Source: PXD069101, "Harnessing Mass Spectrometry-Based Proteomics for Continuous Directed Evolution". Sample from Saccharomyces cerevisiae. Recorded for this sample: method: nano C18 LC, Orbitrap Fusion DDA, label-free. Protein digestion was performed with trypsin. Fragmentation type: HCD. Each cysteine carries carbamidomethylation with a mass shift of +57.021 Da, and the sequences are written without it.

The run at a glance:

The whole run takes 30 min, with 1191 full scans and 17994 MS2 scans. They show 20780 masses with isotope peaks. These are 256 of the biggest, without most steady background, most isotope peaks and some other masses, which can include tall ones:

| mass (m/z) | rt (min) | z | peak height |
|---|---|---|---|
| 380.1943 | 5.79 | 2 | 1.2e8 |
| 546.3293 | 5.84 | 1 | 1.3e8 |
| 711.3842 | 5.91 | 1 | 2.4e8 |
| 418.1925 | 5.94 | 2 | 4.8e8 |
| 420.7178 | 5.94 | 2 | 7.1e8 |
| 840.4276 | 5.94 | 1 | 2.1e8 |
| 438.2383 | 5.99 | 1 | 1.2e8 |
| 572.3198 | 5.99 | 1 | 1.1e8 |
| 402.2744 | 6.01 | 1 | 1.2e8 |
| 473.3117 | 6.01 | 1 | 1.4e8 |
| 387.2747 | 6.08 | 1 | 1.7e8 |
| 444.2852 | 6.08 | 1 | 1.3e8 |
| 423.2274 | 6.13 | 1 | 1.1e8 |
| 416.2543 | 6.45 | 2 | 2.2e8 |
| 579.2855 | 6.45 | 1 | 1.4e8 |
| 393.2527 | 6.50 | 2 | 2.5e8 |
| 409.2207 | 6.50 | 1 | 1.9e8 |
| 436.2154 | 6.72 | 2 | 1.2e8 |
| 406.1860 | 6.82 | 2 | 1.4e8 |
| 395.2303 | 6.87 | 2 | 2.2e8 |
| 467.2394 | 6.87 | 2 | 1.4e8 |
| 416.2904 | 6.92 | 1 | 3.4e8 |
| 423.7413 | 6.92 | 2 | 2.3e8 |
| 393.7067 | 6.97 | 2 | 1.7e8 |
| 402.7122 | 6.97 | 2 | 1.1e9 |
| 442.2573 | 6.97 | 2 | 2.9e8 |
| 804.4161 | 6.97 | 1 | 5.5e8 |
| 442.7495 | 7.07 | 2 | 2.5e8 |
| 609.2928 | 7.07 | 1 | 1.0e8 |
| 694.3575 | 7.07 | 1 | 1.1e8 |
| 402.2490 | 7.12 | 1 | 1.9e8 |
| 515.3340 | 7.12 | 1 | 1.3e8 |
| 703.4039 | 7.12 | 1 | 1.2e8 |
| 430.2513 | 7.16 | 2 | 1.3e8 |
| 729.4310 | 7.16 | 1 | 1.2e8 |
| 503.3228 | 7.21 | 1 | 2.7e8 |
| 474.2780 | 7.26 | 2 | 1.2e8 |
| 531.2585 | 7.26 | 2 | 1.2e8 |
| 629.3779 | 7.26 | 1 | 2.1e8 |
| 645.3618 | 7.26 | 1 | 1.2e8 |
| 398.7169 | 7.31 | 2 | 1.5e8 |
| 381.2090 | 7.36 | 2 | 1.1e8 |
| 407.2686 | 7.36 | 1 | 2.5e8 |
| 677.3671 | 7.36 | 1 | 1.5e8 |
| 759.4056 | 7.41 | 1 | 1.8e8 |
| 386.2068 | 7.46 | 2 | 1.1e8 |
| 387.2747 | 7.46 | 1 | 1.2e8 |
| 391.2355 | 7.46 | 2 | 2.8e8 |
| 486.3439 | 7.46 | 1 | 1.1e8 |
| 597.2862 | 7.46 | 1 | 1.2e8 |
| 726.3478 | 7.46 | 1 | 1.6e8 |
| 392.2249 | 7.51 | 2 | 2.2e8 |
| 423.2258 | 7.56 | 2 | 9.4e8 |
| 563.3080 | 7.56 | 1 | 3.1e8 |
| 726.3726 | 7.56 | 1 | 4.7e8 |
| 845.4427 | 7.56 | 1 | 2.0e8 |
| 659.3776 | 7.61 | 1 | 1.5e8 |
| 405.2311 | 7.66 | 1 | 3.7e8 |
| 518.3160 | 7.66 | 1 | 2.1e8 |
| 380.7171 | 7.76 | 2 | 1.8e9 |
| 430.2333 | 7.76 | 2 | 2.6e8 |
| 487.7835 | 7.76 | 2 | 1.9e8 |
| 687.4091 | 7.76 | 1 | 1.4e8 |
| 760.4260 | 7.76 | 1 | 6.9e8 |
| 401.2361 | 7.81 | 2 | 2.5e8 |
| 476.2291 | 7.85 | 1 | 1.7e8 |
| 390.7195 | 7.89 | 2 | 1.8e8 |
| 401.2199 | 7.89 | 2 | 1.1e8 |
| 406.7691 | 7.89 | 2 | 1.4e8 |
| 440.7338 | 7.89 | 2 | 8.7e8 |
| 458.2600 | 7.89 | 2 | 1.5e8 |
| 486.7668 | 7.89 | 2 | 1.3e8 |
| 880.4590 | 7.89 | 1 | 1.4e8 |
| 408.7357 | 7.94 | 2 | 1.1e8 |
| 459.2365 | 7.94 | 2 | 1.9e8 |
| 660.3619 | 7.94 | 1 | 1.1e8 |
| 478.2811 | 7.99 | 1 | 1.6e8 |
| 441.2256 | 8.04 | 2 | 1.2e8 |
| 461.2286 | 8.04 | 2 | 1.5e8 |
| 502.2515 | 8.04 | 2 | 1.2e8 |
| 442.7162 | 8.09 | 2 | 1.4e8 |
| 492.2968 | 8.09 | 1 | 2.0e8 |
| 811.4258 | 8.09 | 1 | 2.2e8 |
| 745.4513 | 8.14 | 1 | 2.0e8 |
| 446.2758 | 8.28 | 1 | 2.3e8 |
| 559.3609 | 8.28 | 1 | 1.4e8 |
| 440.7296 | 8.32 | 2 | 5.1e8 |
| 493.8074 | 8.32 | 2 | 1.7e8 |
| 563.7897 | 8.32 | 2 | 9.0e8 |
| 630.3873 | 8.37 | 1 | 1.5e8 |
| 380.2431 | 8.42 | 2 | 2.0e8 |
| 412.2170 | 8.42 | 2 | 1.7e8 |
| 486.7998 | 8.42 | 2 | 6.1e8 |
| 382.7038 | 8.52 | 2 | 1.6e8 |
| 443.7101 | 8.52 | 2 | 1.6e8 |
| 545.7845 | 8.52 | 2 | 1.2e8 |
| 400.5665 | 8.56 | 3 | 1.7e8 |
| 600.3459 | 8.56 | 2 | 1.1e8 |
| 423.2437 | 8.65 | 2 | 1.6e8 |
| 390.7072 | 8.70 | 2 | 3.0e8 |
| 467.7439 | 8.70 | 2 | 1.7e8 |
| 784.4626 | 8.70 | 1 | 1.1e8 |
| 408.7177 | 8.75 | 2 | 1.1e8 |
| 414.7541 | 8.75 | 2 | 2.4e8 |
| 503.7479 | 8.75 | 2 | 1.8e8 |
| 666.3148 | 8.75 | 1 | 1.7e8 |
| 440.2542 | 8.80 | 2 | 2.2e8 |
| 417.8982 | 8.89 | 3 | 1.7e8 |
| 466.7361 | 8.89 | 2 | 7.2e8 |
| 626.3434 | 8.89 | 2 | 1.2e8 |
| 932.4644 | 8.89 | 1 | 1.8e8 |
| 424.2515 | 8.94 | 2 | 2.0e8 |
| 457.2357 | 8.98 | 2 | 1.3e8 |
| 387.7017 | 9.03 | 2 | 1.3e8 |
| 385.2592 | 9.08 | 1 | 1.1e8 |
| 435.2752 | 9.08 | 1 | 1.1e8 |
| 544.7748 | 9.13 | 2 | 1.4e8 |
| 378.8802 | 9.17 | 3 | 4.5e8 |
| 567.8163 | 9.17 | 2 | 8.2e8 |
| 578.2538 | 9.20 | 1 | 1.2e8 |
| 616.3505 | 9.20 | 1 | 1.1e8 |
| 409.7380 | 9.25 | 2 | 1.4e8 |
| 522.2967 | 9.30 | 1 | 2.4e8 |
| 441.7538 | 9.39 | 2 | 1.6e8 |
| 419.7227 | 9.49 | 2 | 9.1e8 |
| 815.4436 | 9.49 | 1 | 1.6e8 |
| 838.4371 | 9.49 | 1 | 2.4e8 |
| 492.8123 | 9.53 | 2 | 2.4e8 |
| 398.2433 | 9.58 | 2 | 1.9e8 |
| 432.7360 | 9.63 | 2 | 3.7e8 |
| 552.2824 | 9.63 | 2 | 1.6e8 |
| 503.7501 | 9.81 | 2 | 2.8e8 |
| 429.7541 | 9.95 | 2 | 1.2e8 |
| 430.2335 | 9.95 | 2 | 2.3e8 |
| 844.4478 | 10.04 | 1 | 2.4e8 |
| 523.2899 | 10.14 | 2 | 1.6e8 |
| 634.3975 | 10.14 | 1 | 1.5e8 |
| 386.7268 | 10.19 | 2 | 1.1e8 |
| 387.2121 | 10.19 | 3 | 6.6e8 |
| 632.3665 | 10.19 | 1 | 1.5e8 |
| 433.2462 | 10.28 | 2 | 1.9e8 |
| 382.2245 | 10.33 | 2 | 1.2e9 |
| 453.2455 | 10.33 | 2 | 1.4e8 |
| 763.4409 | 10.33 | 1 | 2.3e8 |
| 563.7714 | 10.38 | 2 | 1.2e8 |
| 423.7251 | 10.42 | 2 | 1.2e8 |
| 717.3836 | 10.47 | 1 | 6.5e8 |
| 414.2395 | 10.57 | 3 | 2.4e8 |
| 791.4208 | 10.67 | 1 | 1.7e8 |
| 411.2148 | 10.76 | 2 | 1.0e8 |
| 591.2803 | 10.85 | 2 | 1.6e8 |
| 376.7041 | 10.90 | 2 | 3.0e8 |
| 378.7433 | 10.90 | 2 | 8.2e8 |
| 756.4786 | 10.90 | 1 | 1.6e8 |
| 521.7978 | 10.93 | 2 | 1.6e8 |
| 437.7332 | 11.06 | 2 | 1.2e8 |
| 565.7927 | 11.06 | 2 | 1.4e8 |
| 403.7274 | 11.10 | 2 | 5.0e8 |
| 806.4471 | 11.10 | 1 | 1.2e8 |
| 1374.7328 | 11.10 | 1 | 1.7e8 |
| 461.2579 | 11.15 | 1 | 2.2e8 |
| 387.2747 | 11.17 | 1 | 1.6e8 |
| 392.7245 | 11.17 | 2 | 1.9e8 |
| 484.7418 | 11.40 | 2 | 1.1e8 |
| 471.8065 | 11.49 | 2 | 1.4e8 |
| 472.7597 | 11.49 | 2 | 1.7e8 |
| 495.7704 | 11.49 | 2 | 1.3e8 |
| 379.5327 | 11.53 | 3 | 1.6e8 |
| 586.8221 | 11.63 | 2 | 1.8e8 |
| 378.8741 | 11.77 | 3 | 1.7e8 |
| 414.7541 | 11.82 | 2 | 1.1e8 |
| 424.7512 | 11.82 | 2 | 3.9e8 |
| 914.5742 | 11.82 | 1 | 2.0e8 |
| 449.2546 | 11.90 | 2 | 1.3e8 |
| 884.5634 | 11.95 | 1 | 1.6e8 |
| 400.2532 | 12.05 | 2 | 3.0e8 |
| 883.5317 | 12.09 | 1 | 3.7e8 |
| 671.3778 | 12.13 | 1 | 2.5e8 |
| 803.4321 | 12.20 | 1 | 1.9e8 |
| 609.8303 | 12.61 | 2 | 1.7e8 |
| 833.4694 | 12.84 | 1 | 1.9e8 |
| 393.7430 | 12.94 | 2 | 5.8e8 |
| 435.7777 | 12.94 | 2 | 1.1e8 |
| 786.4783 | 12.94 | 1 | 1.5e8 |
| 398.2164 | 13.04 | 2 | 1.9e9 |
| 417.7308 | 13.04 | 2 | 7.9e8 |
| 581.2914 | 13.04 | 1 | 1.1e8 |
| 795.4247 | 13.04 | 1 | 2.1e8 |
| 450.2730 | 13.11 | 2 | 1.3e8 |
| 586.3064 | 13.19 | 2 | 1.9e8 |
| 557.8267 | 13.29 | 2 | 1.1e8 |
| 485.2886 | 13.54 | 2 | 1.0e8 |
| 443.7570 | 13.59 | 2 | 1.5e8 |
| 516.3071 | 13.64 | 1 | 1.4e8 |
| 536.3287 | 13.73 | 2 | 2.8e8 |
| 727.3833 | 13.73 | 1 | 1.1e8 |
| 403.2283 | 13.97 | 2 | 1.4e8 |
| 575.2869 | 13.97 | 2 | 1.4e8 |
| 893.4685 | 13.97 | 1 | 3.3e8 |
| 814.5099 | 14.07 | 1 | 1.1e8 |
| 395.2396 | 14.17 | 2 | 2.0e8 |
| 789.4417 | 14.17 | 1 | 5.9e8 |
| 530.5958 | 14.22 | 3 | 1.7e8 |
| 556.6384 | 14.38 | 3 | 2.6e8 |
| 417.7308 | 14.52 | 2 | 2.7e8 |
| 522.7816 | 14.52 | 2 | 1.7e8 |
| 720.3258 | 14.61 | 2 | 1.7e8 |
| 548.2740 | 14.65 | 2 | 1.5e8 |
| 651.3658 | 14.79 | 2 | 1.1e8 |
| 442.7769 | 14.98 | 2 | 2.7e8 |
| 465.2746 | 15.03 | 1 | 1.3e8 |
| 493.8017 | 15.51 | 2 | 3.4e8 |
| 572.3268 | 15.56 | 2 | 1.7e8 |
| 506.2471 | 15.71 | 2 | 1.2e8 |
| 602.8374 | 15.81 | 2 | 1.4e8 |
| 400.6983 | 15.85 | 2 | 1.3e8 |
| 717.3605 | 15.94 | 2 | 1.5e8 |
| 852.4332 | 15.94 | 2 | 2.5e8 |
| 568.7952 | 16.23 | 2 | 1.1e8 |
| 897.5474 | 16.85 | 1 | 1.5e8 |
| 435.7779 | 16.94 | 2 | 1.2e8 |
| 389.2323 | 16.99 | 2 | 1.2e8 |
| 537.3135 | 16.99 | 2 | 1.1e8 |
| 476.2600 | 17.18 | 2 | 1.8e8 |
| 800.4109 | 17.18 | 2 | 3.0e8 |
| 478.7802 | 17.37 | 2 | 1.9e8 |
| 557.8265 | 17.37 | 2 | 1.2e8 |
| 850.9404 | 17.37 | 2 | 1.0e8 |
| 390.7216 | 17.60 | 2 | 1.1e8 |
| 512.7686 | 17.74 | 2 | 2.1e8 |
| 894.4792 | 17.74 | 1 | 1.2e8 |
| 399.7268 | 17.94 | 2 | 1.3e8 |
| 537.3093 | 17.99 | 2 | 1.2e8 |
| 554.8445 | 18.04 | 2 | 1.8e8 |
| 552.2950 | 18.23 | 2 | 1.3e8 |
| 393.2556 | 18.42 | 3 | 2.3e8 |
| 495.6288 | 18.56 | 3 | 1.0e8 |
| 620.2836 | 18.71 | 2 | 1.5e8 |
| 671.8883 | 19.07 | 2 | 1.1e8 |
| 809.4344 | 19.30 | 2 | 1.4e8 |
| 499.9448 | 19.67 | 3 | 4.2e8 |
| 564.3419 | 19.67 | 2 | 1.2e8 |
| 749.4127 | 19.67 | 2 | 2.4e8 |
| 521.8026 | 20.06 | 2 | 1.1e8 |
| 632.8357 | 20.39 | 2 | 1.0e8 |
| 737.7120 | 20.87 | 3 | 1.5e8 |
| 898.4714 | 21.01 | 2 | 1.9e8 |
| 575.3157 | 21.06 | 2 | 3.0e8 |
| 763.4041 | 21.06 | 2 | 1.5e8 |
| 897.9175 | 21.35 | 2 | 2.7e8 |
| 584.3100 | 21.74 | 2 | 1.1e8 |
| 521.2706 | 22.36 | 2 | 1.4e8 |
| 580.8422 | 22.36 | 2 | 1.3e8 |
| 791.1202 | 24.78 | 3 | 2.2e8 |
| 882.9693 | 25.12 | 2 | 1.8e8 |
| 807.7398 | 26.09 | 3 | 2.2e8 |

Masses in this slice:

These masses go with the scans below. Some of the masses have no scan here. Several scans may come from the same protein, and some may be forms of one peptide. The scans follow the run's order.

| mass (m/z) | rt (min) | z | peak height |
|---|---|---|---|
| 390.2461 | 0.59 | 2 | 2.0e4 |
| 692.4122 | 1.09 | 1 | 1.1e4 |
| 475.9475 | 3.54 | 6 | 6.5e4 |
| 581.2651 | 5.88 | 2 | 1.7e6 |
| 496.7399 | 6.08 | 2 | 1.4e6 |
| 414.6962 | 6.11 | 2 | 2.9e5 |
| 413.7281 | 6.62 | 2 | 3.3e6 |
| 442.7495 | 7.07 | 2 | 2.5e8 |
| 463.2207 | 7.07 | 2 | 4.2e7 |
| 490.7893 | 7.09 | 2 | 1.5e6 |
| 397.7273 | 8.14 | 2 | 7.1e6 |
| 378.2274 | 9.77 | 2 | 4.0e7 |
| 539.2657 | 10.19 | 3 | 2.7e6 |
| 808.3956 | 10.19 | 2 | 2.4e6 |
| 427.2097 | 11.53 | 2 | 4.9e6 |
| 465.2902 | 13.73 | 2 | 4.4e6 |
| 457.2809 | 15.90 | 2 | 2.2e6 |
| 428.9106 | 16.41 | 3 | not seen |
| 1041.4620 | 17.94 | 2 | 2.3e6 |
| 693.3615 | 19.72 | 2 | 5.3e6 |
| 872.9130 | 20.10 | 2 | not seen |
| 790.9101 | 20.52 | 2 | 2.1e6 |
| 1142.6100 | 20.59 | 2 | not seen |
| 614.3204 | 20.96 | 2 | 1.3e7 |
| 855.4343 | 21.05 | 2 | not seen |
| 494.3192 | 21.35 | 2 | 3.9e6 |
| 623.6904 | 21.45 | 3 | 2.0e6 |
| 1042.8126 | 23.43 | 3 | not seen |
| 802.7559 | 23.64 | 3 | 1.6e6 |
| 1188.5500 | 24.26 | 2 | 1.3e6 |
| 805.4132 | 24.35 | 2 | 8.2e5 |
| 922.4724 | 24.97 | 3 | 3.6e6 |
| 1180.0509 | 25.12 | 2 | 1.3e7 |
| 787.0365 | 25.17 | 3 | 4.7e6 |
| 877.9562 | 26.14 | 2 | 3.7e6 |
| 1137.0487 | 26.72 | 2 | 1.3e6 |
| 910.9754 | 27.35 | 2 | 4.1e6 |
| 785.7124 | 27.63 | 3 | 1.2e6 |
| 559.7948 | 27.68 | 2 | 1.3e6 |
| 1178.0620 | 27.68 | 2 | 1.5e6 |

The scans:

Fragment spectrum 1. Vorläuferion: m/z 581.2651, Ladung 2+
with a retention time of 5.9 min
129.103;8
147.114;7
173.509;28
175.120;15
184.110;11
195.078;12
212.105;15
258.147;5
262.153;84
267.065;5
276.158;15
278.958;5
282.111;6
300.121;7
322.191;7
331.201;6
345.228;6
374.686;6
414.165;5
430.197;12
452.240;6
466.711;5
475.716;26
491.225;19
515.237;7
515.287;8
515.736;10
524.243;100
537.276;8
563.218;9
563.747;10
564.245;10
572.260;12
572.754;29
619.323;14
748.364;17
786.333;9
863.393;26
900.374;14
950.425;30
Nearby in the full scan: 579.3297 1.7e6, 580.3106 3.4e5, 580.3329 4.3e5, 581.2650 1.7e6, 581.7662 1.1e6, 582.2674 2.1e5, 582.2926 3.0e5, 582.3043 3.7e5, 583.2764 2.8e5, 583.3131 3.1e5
Proposed peptide: NPSDEKNDSR
Certainty: near certain, 99%
Ions assigned: 175.120 y1; 184.110 a2; 195.078 b2-NH3; 212.105 b2; 258.147 int. EK; 262.153 y2; 282.111 b3-NH3; 300.121 int. PSD; 374.686 y6^2; 414.165 b4; 466.711 y8-H2O^2; 475.716 y8^2; 491.225 y4; 515.237 y9-H2O^2; 524.243 y9^2; 572.260 precursor-H2O^2; 572.754 precursor-NH3^2; 619.323 y5; 748.364 y6; 863.393 y7; 900.374 b8; 950.425 y8

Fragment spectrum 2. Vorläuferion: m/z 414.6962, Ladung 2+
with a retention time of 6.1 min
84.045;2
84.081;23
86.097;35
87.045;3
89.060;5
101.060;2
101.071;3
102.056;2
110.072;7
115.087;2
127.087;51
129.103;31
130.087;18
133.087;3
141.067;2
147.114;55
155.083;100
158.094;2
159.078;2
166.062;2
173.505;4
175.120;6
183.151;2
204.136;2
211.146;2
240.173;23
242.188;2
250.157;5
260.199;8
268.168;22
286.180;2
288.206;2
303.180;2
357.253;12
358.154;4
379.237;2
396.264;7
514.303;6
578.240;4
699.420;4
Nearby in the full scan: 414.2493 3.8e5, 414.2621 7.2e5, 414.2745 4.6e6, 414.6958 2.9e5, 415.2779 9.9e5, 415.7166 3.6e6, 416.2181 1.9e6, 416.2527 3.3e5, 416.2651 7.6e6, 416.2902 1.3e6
Proposed peptide: LHCDGAR
Certainty: very likely, 90%
Ions assigned: 86.097 imm. L/I; 110.072 imm. H; 158.094 y1-NH3; 175.120 y1; 303.180 y3; 358.154 y6^2; 578.240 y5

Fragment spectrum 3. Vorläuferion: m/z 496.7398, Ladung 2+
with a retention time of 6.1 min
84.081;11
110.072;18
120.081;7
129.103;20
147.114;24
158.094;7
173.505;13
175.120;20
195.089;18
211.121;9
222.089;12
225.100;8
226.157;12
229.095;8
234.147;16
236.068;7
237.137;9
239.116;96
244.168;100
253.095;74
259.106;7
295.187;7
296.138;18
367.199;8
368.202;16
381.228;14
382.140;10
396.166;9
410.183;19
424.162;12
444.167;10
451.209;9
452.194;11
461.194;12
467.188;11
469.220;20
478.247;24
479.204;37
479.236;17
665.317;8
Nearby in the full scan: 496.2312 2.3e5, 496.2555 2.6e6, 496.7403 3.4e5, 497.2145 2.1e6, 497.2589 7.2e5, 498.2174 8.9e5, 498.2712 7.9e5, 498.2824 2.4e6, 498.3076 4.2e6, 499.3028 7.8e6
Proposed peptide: NNVNTTSDK
Certainty: very likely, 90%
Ions assigned: 84.081 imm. K-NH3; 129.103 y1-H2O; 147.114 y1; 229.095 b2; 665.317 y6

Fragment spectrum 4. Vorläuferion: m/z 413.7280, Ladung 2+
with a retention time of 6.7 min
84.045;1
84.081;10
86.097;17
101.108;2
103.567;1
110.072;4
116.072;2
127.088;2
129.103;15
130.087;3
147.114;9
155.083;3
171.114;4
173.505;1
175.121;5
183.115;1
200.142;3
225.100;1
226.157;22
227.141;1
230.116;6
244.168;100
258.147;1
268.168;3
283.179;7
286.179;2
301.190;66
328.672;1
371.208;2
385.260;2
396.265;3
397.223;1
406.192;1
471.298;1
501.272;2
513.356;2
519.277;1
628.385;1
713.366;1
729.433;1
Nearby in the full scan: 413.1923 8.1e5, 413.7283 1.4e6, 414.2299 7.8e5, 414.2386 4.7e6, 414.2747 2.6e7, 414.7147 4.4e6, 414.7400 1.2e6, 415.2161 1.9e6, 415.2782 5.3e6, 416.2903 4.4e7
Proposed peptide: LNDIHSK
Certainty: very likely, 85%
Also possible: another sequence or form, long shot, 15%
Ions assigned: 84.081 imm. K-NH3; 86.097 imm. L/I; 101.108 imm. K; 110.072 imm. H; 129.103 y1-H2O; 130.087 y1-NH3; 147.114 y1; 200.142 a2; 371.208 y3; 713.366 y6

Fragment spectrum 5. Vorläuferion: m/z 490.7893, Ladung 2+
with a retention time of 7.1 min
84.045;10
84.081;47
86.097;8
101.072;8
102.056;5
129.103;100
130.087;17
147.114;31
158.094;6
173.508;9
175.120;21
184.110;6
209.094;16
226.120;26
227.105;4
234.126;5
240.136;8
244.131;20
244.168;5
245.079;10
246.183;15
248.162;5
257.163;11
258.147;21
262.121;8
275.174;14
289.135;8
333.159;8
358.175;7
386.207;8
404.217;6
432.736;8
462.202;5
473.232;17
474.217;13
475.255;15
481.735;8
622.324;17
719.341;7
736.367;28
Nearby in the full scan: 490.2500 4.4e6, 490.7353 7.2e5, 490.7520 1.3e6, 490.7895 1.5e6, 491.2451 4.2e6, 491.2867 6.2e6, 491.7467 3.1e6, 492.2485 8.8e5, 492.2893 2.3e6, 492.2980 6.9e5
Proposed peptide: no reliable match

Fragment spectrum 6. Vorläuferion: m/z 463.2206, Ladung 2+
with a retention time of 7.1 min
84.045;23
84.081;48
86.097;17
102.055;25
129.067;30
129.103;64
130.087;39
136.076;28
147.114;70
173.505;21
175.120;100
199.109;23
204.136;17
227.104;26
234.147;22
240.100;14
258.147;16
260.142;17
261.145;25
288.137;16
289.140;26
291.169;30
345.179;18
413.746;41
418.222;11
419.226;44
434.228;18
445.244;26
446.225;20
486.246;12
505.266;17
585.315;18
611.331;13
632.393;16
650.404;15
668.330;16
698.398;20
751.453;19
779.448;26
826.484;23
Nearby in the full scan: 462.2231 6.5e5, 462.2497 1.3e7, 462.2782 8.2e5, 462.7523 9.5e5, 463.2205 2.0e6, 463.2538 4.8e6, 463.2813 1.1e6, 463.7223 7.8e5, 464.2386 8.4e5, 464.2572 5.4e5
Proposed peptide: EQYAAESK
Certainty: near certain, 99%
Ions assigned: 84.045 imm. E-H2O; 84.081 imm. K-NH3; 102.055 a1; 129.103 y1-H2O; 130.087 y1-NH3; 136.076 imm. Y; 147.114 y1; 234.147 y2; 240.100 b2-H2O; 345.179 y3-H2O; 434.228 y4; 505.266 y5; 668.330 y6

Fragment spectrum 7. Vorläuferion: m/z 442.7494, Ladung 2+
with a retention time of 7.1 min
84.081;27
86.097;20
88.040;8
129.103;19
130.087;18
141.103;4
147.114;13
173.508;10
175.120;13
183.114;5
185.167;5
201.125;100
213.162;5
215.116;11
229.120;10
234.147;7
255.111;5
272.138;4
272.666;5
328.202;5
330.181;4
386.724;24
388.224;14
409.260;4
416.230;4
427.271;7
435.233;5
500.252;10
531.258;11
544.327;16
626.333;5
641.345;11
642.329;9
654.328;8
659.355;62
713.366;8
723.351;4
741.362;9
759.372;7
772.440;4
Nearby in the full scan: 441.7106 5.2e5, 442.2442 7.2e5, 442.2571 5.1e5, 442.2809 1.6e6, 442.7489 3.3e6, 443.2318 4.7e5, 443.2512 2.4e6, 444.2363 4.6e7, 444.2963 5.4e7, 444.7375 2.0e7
Proposed peptide: none found

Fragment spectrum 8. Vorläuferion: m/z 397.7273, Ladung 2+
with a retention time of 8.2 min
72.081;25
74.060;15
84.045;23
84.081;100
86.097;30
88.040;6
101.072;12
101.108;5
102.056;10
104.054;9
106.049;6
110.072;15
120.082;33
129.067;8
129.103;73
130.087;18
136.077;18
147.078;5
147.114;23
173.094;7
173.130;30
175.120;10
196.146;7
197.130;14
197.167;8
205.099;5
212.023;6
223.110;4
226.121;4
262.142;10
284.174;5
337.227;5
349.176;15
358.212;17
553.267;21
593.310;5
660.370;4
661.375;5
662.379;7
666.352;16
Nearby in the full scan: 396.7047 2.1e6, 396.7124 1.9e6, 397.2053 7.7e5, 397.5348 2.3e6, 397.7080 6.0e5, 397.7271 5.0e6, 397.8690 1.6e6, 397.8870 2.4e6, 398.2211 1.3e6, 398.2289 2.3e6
Proposed peptide: KLGFSDK
Certainty: near certain, 99%
Ions assigned: 84.081 imm. K-NH3; 86.097 imm. L/I; 88.040 imm. D; 101.108 a1; 120.082 imm. F; 129.103 y1-H2O; 130.087 y1-NH3; 147.114 y1; 262.142 y2; 349.176 y3; 553.267 y5; 666.352 y6

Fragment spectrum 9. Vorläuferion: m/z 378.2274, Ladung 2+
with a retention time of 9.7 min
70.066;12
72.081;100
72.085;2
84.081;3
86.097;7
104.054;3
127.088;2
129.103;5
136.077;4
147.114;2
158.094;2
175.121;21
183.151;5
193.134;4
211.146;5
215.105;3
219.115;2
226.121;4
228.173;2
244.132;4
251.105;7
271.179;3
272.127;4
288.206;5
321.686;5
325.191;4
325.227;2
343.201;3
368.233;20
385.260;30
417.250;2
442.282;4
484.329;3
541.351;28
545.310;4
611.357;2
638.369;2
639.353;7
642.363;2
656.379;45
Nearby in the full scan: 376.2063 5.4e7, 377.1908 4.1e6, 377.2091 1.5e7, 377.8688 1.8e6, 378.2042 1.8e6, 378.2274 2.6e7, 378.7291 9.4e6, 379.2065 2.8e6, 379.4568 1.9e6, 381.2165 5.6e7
Proposed peptide: no reliable match

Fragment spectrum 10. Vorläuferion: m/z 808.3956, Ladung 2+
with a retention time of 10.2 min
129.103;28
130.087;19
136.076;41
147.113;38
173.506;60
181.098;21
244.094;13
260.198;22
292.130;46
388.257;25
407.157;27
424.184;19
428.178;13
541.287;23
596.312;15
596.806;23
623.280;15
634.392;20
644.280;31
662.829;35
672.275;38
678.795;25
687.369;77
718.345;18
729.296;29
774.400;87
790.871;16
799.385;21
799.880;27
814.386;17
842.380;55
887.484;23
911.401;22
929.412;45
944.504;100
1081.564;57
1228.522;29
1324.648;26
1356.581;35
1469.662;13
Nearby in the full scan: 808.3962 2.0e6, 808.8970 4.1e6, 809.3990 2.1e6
Proposed peptide: YQDQHGISPSDQIK
Certainty: near certain, 99%
Ions assigned: 129.103 y1-H2O; 130.087 y1-NH3; 136.076 imm. Y; 147.113 y1; 244.094 int. QD; 260.198 y2; 292.130 b2; 388.257 y3; 407.157 b3; 428.178 int. PSDQ; 541.287 y10^2; 596.312 y11-H2O^2; 596.806 y11-NH3^2; 644.280 a5; 662.829 y12^2; 672.275 b5; 678.795 b12^2; 687.369 y6; 718.345 y13-NH3^2; 729.296 b6; 774.400 y7; 799.385 precursor-H2O^2; 799.880 precursor-NH3^2; 814.386 a7; 842.380 b7; 887.484 y8; 911.401 b8-H2O; 929.412 b8; 944.504 y9; 1081.564 y10; 1228.522 b11; 1324.648 y12; 1356.581 b12; 1469.662 b13

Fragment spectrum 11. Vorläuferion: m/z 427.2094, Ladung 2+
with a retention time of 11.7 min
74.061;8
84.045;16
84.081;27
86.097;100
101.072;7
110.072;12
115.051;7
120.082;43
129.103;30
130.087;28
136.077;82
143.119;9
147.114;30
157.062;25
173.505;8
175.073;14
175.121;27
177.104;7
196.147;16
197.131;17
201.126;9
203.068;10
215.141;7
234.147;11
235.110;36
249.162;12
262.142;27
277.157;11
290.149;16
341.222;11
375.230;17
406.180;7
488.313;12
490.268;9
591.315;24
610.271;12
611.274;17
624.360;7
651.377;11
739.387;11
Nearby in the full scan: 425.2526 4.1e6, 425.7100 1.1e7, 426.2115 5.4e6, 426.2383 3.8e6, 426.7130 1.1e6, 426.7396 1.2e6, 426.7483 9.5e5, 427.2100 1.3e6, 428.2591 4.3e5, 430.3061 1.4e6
Proposed peptide: DFTDVTR
Certainty: near certain, 98%
Ions assigned: 74.061 imm. T; 120.082 imm. F; 175.121 y1; 235.110 a2; 375.230 y3; 490.268 y4; 591.315 y5

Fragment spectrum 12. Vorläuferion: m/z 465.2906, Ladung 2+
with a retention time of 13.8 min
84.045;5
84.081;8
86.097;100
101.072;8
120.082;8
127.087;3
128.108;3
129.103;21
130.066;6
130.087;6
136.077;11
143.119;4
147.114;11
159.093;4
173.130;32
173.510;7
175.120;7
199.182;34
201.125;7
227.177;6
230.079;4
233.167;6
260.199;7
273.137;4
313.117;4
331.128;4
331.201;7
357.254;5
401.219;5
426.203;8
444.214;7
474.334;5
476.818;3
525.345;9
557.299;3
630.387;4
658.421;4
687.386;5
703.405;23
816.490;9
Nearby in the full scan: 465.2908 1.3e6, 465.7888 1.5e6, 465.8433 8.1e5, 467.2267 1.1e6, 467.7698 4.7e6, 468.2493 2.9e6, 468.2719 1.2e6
Proposed peptide: IINDTLIK
Certainty: very likely, 95%
Ions assigned: 84.081 imm. K-NH3; 86.097 imm. L/I; 129.103 y1-H2O; 130.087 y1-NH3; 147.114 y1; 199.182 a2; 227.177 b2; 230.079 int. ND; 260.199 y2; 313.117 int. NDT-H2O; 331.128 int. NDT; 444.214 int. INDT; 474.334 y4; 557.299 b5; 703.405 y6; 816.490 y7

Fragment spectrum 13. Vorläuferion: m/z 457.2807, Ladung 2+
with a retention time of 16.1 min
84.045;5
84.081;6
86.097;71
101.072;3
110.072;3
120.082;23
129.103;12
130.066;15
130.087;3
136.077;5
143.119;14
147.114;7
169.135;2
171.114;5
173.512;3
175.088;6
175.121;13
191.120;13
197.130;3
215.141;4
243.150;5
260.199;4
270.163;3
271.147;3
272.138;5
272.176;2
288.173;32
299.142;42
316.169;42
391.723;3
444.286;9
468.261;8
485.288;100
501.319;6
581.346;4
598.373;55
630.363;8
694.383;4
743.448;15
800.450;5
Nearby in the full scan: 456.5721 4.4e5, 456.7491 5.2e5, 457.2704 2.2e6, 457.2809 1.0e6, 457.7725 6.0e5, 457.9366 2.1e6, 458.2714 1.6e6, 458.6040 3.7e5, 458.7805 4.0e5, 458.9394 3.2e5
Proposed peptide: AVLENVLR
Certainty: near certain, 99%
Ions assigned: 84.045 imm. E-H2O; 86.097 imm. L/I; 143.119 a2; 171.114 b2; 175.121 y1; 501.319 y4; 630.363 y5; 743.448 y6

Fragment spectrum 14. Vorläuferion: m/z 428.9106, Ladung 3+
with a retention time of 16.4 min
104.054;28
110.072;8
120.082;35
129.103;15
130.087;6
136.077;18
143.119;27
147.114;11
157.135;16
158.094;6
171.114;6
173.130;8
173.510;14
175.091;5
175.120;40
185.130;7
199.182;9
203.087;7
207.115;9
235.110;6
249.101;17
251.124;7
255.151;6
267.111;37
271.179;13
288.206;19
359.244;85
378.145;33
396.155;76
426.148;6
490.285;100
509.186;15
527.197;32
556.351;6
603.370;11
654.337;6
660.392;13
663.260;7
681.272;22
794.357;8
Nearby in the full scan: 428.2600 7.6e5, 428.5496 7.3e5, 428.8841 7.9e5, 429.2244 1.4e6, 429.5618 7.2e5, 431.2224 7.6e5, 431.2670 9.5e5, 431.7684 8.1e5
Proposed peptide: AVFSLLNHAANK
Certainty: very likely, 90%
Ions assigned: 110.072 imm. H; 120.082 imm. F; 129.103 y1-H2O; 130.087 y1-NH3; 143.119 a2; 147.114 y1; 171.114 b2; 654.337 y6

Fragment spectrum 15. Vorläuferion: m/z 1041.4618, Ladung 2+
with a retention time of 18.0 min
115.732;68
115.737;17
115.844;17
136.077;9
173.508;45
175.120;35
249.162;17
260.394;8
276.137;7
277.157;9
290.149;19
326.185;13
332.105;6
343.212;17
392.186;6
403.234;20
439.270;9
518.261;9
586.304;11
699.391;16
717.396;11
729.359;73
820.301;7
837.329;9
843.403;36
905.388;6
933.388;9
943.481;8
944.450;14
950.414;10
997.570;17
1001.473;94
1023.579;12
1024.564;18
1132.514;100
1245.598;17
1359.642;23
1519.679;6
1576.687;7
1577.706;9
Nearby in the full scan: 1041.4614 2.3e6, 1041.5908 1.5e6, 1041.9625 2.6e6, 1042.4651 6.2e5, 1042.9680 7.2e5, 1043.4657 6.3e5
Proposed peptide: LYDNGCNIMGTNPNDIDR
Certainty: near certain, 99%
Ions assigned: 136.077 imm. Y; 175.120 y1; 249.162 a2; 277.157 b2; 290.149 y2; 332.105 int. NGC; 392.186 b3; 403.234 y3; 518.261 y4; 729.359 y6; 820.301 b7-NH3; 837.329 b7; 843.403 y7; 933.388 b8-NH3; 944.450 y8; 950.414 b8; 1001.473 y9; 1132.514 y10; 1245.598 y11; 1359.642 y12; 1519.679 y13; 1576.687 y14

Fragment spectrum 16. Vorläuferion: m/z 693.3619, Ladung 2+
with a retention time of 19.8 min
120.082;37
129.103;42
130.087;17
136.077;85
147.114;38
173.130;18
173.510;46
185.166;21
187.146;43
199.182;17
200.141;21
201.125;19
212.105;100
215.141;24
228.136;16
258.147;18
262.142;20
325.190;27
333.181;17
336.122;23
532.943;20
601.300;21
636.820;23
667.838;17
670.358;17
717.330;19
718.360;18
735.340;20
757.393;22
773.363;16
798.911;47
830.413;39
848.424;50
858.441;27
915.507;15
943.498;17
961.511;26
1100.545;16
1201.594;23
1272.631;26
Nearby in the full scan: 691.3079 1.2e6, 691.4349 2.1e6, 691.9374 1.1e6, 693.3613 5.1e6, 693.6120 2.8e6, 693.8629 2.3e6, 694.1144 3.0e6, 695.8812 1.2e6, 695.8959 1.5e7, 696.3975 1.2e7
Proposed peptide: IATNQTSHSLADK
Certainty: near certain, 99%
Ions assigned: 129.103 y1-H2O; 130.087 y1-NH3; 147.114 y1; 262.142 y2; 333.181 y3; 601.300 y11^2; 636.820 y12^2; 670.358 y6; 757.393 y7; 858.441 y8; 1100.545 y10; 1201.594 y11; 1272.631 y12

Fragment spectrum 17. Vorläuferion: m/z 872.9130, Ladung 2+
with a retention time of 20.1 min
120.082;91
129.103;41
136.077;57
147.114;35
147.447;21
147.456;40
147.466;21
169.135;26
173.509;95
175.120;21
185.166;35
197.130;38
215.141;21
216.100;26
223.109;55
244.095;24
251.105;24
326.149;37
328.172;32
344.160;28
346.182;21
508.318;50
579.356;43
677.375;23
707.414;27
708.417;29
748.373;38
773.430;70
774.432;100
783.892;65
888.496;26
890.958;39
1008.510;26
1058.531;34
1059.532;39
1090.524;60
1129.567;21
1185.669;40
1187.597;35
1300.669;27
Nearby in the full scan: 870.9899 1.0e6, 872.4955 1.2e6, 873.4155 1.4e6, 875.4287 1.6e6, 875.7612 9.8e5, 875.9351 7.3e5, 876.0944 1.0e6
Proposed peptide: unidentified

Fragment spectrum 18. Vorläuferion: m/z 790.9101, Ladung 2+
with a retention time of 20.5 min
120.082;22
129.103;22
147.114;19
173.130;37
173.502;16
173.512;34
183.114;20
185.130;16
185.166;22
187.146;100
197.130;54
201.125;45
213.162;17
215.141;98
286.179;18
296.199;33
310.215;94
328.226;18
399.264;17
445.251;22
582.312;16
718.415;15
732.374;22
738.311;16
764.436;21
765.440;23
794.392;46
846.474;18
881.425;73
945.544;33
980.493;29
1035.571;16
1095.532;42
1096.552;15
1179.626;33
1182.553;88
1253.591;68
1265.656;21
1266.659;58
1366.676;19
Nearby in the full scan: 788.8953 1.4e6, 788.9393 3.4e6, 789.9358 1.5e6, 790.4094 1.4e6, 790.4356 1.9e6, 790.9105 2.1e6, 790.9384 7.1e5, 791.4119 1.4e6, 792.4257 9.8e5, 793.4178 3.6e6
Proposed peptide: LTLASDVSPDHPVVM
Certainty: near certain, 99%
Ions assigned: 185.130 int. LA; 187.146 a2; 197.130 b2-H2O; 215.141 b2; 286.179 int. TLA; 296.199 int. PVV; 310.215 b3-H2O; 328.226 b3; 399.264 b4; 445.251 y4; 582.312 y5; 794.392 y7; 881.425 y8; 980.493 y9; 1095.532 y10; 1182.553 y11; 1253.591 y12; 1366.676 y13

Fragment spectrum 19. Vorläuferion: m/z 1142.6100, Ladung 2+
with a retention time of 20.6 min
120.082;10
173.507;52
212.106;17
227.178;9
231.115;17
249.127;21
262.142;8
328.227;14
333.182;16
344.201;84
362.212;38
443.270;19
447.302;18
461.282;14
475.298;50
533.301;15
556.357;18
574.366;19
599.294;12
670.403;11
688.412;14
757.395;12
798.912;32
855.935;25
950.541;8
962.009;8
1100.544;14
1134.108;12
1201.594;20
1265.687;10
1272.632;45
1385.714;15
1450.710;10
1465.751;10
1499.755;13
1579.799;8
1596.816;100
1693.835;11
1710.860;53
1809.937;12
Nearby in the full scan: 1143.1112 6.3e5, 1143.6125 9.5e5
Relative to scan 16, the neutral mass is about 898.50 Da heavier. Shared peaks include that scan's y2, y3, y7, y10, y11 and y12.
Proposed peptide: FTILVNPNIATNQTSHSLADK
Certainty: near certain, 99%
Ions assigned: 120.082 imm. F; 212.106 int. NP; 227.178 int. IL; 231.115 b2-H2O; 249.127 b2; 262.142 y2; 328.227 int. TIL; 333.182 y3; 344.201 b3-H2O; 362.212 b3; 447.302 a4; 475.298 b4; 533.301 y5; 556.357 b5-H2O; 574.366 b5; 670.403 b6-H2O; 688.412 b6; 757.395 y7; 798.912 y15^2; 855.935 y16^2; 962.009 y18^2; 1100.544 y10; 1134.108 precursor-NH3^2; 1201.594 y11; 1272.632 y12; 1385.714 y13; 1499.755 y14; 1579.799 y15-NH3; 1596.816 y15; 1693.835 y16-NH3; 1710.860 y16; 1809.937 y17

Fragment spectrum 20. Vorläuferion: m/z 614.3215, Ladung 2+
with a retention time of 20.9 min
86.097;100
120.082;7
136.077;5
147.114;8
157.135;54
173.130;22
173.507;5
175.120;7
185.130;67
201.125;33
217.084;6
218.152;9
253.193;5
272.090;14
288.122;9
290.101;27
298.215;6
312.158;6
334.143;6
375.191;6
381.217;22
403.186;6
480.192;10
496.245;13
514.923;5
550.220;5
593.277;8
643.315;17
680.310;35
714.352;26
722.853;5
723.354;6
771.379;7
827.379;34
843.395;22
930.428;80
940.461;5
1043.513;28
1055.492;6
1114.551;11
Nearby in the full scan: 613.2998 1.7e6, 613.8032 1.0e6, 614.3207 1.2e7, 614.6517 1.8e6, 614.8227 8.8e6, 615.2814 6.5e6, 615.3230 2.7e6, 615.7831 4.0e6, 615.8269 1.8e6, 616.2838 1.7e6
Proposed peptide: LAISEAFDYAK
Certainty: near certain, 99%
Ions assigned: 86.097 imm. L/I; 120.082 imm. F; 136.077 imm. Y; 147.114 y1; 157.135 a2; 185.130 b2; 201.125 y2-NH3; 217.084 int. SE; 218.152 y2; 288.122 int. SEA; 298.215 b3; 334.143 int. AFD; 381.217 y3; 496.245 y4; 643.315 y5; 714.352 y6; 843.395 y7; 930.428 y8; 1043.513 y9; 1114.551 y10

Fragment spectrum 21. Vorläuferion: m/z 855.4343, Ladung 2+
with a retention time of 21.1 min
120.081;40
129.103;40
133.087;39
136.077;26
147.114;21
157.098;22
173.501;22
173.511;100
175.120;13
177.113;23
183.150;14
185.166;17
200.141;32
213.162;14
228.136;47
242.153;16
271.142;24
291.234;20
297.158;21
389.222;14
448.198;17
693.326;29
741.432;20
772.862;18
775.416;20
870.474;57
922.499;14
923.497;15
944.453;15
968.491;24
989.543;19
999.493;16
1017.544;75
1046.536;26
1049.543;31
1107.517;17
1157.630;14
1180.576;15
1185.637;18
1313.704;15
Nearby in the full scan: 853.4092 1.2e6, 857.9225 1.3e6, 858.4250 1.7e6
Proposed peptide: RIDTLAAEFPAQTNY
Certainty: likely, 80%
Also possible: another sequence or form, long shot, 20%
Ions assigned: 120.081 imm. F; 136.077 imm. Y; 297.158 int. PAQ; 693.326 y6; 741.432 b7; 870.474 b8; 1017.544 b9; 1185.637 b11; 1313.704 b12

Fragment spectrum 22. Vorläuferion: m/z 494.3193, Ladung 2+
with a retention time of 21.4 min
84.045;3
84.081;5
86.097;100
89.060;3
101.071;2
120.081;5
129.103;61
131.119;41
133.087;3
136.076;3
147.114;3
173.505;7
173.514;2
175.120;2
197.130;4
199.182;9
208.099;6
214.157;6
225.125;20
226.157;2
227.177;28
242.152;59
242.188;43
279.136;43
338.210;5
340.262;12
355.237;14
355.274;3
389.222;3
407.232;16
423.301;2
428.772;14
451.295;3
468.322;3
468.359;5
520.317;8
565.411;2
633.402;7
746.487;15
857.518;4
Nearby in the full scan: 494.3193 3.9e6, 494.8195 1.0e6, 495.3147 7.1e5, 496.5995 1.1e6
Proposed peptide: LQLILKPY
Certainty: near certain, 99%
Ions assigned: 84.045 imm. Q-NH3; 84.081 imm. K-NH3; 86.097 imm. L/I; 101.071 imm. Q; 136.076 imm. Y; 199.182 int. LI-CO; 214.157 a2; 225.125 b2-NH3; 226.157 int. KP; 227.177 int. LI; 242.152 b2; 242.188 int. LK; 279.136 y2; 338.210 b3-NH3; 340.262 int. LIL; 355.237 b3; 355.274 int. ILK; 389.222 y3-H2O; 407.232 y3; 451.295 b4-NH3; 468.322 b4; 468.359 int. LILK; 520.317 y4; 633.402 y5; 746.487 y6; 857.518 y7-NH3

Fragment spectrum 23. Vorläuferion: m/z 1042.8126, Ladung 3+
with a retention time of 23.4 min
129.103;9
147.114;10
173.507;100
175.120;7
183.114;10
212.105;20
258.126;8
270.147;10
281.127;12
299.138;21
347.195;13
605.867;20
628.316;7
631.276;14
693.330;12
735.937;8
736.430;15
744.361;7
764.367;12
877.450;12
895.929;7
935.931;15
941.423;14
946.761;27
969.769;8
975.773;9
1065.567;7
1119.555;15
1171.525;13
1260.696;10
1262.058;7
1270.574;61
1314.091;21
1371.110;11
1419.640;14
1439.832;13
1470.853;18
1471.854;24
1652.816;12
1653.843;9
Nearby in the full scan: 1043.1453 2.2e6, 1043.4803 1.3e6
Proposed peptide: ISSPNSPTGGCFMHGPTFMGNALACSVAEK picked at isotope +1
Certainty: very likely, 90%
Ions assigned: 129.103 y1-H2O; 147.114 y1; 183.114 b2-H2O; 270.147 b3-H2O; 281.127 int. SPN-H2O; 299.138 int. SPN; 347.195 y3; 693.330 y6; 764.367 y7; 877.450 y8; 946.761 y27^3; 975.773 y28^3; 1119.555 y11; 1171.525 y22^2; 1262.058 y24-NH3^2; 1270.574 y24^2; 1314.091 y25^2; 1371.110 y26^2; 1419.640 y27^2

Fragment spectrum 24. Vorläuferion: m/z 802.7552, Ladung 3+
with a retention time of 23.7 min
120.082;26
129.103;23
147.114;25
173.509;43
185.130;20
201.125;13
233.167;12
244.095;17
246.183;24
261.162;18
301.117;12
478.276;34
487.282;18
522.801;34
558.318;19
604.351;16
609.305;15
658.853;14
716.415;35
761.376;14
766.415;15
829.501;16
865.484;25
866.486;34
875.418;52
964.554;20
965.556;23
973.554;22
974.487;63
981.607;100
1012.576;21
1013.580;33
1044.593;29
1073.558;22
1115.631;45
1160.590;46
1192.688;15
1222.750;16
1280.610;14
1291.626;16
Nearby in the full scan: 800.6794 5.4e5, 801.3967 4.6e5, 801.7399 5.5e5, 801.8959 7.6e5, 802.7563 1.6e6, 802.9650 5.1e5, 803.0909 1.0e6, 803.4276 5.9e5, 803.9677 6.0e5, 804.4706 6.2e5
Proposed peptide: IRPSYVLSGAAMSVVNNEEELK
Certainty: near certain, 99%
Ions assigned: 129.103 y1-H2O; 147.114 y1; 201.125 int. LS; 244.095 int. NE; 478.276 b9-H2O^2; 487.282 b9^2; 522.801 b10^2; 558.318 b11^2; 716.415 b6; 761.376 y6; 829.501 b7; 875.418 y7; 973.554 b9; 974.487 y8; 1044.593 b10; 1073.558 y9; 1115.631 b11; 1160.590 y10; 1291.626 y11

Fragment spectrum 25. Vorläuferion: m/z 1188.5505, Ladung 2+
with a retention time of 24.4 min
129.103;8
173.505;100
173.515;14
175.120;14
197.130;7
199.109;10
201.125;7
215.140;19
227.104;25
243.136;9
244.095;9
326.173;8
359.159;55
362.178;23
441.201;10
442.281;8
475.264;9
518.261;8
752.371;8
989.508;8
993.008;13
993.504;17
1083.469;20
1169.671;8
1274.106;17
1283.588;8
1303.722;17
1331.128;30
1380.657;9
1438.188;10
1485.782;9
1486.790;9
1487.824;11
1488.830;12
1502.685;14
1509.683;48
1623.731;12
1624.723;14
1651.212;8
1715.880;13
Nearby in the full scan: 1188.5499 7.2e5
Proposed peptide: TIM[Oxidation]INYNPETVSTDFDEVDR picked at isotope +1
Certainty: very likely, 90%
Ions assigned: 175.120 y1; 197.130 b2-H2O; 215.140 b2; 362.178 b3; 475.264 b4; 518.261 y4; 752.371 b6; 1083.469 y9; 1283.588 y11; 1509.683 y13; 1623.731 y14; 1624.723 y14 13C

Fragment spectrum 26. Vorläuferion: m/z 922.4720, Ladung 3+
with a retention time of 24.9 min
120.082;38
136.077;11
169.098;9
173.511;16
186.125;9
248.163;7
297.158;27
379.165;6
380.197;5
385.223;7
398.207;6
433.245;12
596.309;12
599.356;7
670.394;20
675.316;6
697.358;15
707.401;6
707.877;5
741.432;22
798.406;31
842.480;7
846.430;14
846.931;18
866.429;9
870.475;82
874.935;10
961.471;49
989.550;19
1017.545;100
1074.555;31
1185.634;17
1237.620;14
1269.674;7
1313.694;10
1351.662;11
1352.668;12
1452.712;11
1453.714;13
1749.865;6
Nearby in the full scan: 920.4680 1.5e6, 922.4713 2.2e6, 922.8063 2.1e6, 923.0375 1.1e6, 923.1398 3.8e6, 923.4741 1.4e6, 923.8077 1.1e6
Proposed peptide: RIDTLAAEFPAQTNYLYTTYNATK
Certainty: near certain, 99%
Ions assigned: 120.082 imm. F; 136.077 imm. Y; 169.098 int. PA; 248.163 y2; 297.158 int. PAQ; 379.165 int. TNY; 385.223 b3; 398.207 int. PAQT; 433.245 y4; 596.309 y5; 599.356 b5; 670.394 b6; 675.316 int. PAQTNY; 697.358 y6; 707.877 b13^2; 741.432 b7; 798.406 y7; 842.480 a8; 846.430 b15^2; 846.931 b15^2 13C; 866.429 y15-NH3^2; 870.475 b8; 874.935 y15^2; 961.471 y8; 989.550 a9; 1017.545 b9; 1074.555 y9; 1185.634 b11; 1237.620 y10; 1313.694 b12; 1351.662 y11; 1352.668 y11 13C; 1452.712 y12; 1453.714 y12 13C

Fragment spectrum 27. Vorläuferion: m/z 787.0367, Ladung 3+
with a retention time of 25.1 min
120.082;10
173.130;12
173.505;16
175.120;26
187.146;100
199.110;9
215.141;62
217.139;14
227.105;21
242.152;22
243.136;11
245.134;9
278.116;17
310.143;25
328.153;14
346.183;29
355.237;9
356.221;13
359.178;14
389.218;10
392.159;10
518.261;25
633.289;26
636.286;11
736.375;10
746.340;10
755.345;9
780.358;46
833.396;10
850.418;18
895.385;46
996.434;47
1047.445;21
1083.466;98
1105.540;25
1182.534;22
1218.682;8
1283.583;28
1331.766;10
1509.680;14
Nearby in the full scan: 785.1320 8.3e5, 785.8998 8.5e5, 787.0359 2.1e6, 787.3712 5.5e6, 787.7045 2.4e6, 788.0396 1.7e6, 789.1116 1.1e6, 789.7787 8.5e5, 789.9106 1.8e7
Proposed peptide: TIMINYNPETVSTDFDEVDR
Certainty: near certain, 99%
Ions assigned: 120.082 imm. F; 175.120 y1; 187.146 a2; 199.110 int. PE-CO; 215.141 b2; 217.139 int. IM-CO; 227.105 int. PE; 245.134 int. IM; 278.116 int. NY; 310.143 int. PET-H2O; 328.153 int. PET; 346.183 b3; 359.178 int. MIN; 389.218 y3; 392.159 int. NYN; 518.261 y4; 633.289 y5; 736.375 b6; 746.340 y13-H2O^2; 755.345 y13^2; 780.358 y6; 833.396 b7-NH3; 850.418 b7; 895.385 y7; 996.434 y8; 1083.466 y9; 1182.534 y10; 1283.583 y11; 1509.680 y13

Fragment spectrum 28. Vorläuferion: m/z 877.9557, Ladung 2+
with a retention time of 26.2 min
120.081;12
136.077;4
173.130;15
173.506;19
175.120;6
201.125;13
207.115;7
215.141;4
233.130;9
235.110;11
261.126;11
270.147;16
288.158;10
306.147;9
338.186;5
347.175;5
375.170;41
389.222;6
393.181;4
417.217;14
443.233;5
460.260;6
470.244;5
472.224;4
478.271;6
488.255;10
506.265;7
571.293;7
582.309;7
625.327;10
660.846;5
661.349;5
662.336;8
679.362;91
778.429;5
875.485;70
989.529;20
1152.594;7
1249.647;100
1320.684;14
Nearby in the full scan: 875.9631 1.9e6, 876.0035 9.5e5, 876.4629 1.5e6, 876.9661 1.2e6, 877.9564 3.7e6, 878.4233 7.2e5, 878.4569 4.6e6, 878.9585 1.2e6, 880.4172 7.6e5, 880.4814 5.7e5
Proposed peptide: SLSFAPYNPVPPFYR
Certainty: near certain, 99%
Ions assigned: 120.081 imm. F; 136.077 imm. Y; 173.130 a2; 175.120 y1; 201.125 b2; 207.115 int. SF-CO; 233.130 int. PY-CO; 235.110 int. SF; 261.126 int. PY; 270.147 b3-H2O; 288.158 b3; 306.147 int. SFA; 338.186 y2; 375.170 int. PYN; 417.217 b4-H2O; 472.224 int. PYNP; 478.271 a5; 488.255 b5-H2O; 506.265 b5; 571.293 int. PYNPV; 582.309 y4; 625.327 y10^2; 660.846 y11^2; 661.349 y11^2 13C; 662.336 y5-NH3; 679.362 y5; 778.429 y6; 875.485 y7; 989.529 y8; 1152.594 y9; 1249.647 y10; 1320.684 y11

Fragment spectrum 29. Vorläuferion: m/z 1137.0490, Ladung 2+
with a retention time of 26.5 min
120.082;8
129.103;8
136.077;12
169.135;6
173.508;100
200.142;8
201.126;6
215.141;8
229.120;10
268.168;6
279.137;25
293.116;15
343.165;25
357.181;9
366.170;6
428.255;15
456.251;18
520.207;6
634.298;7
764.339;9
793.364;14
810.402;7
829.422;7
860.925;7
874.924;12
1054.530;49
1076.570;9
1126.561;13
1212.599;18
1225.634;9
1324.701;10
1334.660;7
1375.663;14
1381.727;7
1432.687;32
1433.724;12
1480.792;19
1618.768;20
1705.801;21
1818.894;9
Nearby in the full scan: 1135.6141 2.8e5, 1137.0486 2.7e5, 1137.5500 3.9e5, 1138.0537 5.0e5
Proposed peptide: LGLDETYKGVEEVEGEYELT
Certainty: very likely, 90%
Ions assigned: 136.077 imm. Y; 215.141 y2-H2O; 810.402 b15^2; 874.924 b16^2; 1076.570 b10; 1334.660 b12; 1433.724 b13

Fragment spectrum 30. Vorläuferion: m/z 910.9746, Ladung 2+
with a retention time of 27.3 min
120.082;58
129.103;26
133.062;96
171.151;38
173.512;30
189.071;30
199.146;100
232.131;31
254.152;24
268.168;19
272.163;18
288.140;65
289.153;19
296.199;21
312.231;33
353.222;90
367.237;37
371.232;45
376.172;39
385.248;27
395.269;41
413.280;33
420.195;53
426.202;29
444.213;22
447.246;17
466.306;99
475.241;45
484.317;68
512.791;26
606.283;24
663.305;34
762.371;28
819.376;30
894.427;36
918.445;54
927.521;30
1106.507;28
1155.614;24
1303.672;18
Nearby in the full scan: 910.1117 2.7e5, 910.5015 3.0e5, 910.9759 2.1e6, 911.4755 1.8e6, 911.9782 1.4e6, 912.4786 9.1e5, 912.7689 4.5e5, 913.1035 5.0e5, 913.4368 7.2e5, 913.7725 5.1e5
Proposed peptide: VVITAPSSTAPMFVMGVN
Certainty: near certain, 99%
Ions assigned: 120.082 imm. F; 133.062 y1; 171.151 a2; 189.071 int. MG; 199.146 b2; 232.131 y2; 288.140 int. VMG; 289.153 y3; 312.231 b3; 376.172 int. PMF; 385.248 int. VITA; 395.269 b4-H2O; 413.280 b4; 420.195 y4; 444.213 int. PSSTA; 466.306 b5-H2O; 475.241 int. PMFV; 484.317 b5; 606.283 int. PMFVM; 663.305 int. PMFVMG; 894.427 y8; 927.521 b10; 1155.614 b12

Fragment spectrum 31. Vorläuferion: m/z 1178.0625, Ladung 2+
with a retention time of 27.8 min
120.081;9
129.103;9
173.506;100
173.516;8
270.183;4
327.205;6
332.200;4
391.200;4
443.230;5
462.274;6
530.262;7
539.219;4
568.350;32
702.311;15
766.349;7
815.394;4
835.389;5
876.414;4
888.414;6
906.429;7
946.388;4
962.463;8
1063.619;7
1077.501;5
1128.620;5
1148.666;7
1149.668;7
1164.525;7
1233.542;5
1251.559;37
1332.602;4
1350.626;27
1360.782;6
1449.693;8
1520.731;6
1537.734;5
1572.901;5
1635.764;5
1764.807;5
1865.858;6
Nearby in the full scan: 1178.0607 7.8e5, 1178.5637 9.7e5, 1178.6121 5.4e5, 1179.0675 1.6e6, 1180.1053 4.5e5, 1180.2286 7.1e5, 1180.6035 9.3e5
Proposed peptide: GVLGYTEDAVVSSDFLGDSHSSI
Certainty: near certain, 99%
Ions assigned: 120.081 imm. F; 129.103 a2; 270.183 b3; 327.205 b4; 443.230 y4; 530.262 y5; 702.311 y7; 815.394 y8; 835.389 b8; 888.414 b9-H2O; 906.429 b9; 962.463 y9; 1077.501 y10; 1164.525 y11; 1233.542 y12-H2O; 1251.559 y12; 1350.626 y13; 1449.693 y14; 1520.731 y15; 1635.764 y16; 1764.807 y17; 1865.858 y18

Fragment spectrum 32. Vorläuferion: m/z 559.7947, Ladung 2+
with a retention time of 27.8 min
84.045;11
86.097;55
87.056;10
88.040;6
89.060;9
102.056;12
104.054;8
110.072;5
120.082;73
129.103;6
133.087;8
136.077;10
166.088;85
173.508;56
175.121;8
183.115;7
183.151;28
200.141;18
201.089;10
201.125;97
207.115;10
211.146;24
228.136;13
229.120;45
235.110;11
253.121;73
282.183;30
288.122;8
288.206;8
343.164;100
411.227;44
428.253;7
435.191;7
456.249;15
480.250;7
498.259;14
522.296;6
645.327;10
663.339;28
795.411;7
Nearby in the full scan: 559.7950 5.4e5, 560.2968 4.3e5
Proposed peptide: DINIPIAESF
Certainty: near certain, 99%
Ions assigned: 84.045 imm. E-H2O; 86.097 imm. L/I; 87.056 imm. N; 88.040 a1; 102.056 imm. E; 120.082 imm. F; 166.088 y1; 183.151 int. IP-CO; 200.141 int. IN-CO; 201.089 int. AE; 201.125 a2; 211.146 int. IP; 228.136 int. IN; 229.120 b2; 235.110 y2-H2O; 253.121 y2; 282.183 int. PIA; 288.122 int. AES; 343.164 b3; 411.227 int. PIAE; 428.253 a4; 435.191 y4-H2O; 456.249 b4; 498.259 int. PIAES; 645.327 y6-H2O; 663.339 y6

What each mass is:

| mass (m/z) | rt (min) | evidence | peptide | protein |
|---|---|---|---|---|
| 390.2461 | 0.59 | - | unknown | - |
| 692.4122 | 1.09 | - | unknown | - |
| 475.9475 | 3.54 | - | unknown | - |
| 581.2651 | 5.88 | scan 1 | NPSDEKNDSR | TY1B-DR4 (or a close relative) |
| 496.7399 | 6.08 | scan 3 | NNVNTTSDK | HMT1 |
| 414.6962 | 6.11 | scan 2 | LHCDGAR | GLY1 |
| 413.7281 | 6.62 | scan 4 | LNDIHSK | BFR1 (or a close relative) |
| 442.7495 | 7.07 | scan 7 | unknown | - |
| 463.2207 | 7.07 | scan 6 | EQYAAESK | RPL5 |
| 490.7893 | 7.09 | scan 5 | unknown | - |
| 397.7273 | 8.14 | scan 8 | KLGFSDK | CPA2 |
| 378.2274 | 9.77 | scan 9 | unknown | - |
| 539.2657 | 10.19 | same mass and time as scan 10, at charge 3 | YQDQHGISPSDQIK | BIO3 |
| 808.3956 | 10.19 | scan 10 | YQDQHGISPSDQIK | BIO3 |
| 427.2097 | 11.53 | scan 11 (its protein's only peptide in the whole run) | DFTDVTR | PSG1 (rests on one peptide) |
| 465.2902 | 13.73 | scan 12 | IINDTLIK | SFB3 |
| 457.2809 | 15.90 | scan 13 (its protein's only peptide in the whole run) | AVLENVLR | UFD1 (rests on one peptide) |
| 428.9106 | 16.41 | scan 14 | AVFSLLNHAANK | GCN3 |
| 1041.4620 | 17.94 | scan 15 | LYDNGCNIMGTNPNDIDR | CPA2 |
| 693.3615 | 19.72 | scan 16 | IATNQTSHSLADK | CPA2 |
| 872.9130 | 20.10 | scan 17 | unknown | - |
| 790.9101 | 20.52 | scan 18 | LTLASDVSPDHPVVM | CPA2 |
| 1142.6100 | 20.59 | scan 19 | FTILVNPNIATNQTSHSLADK | CPA2 |
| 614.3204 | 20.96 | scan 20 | LAISEAFDYAK | GLY1 |
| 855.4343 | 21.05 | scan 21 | RIDTLAAEFPAQTNY (uncertain) | CPA2, if the peptide is right |
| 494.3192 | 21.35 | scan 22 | LQLILKPY | CLU1 |
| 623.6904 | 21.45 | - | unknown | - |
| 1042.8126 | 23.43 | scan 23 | ISSPNSPTGGCFMHGPTFMGNALACSVAEK picked at isotope +1 | BIO3 |
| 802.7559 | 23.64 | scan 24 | IRPSYVLSGAAMSVVNNEEELK | CPA2 |
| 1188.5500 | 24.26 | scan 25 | TIM[Oxidation]INYNPETVSTDFDEVDR picked at isotope +1 | CPA2 |
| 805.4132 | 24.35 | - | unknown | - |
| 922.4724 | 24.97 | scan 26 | RIDTLAAEFPAQTNYLYTTYNATK | CPA2 |
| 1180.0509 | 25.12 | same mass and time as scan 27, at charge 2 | TIMINYNPETVSTDFDEVDR | CPA2 |
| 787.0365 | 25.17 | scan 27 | TIMINYNPETVSTDFDEVDR | CPA2 |
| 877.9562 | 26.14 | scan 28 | SLSFAPYNPVPPFYR | CLU1 |
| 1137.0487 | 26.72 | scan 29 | LGLDETYKGVEEVEGEYELT | RPL5 |
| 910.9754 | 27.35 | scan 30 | VVITAPSSTAPMFVMGVN | TDH3 (or a close relative) |
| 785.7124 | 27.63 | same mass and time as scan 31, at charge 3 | GVLGYTEDAVVSSDFLGDSHSSI | TDH3 |
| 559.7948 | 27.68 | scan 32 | DINIPIAESF | CPA2 |
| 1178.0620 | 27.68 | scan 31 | GVLGYTEDAVVSSDFLGDSHSSI | TDH3 |

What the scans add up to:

- Scans 2 and 20: 2 peptides of Low specificity L-threonine aldolase (GLY1, P37303). These scans cover residues 179-185 and 342-352 of its 387 residues.
- Scans 6 and 29: 2 peptides of Large ribosomal subunit protein uL18 (RPL5, P26321). These scans cover residues 113-132 and 263-270 of its 297 residues.
- Scans 8, 15, 16, 18, 19, 24, 25, 26, 27 and 32: 9 peptides of Carbamoyl phosphate synthase arginine-specific large chain (CPA2, P03965). These scans cover residues 64-84, 159-168, 508-514, 548-571, 615-634, 673-690, 733-754 and 757-771 of its 1118 residues. Scan 21 may belong here too.
- Scans 10 and 23: 2 peptides of Adenosylmethionine-8-amino-7-oxononanoate aminotransferase (BIO3, P50277). These scans cover residues 291-304 and 336-365 of its 480 residues.
- Scans 22 and 28: 2 peptides of Clustered mitochondria protein 1 (CLU1, Q03690). These scans cover residues 101-108 and 219-233 of its 1277 residues.
- Scans 30 and 31: 2 peptides of Glyceraldehyde-3-phosphate dehydrogenase 3 (TDH3, P00359). These scans cover residues 117-134 and 270-292 of its 332 residues. 1 of the peptides could also come from a close relative.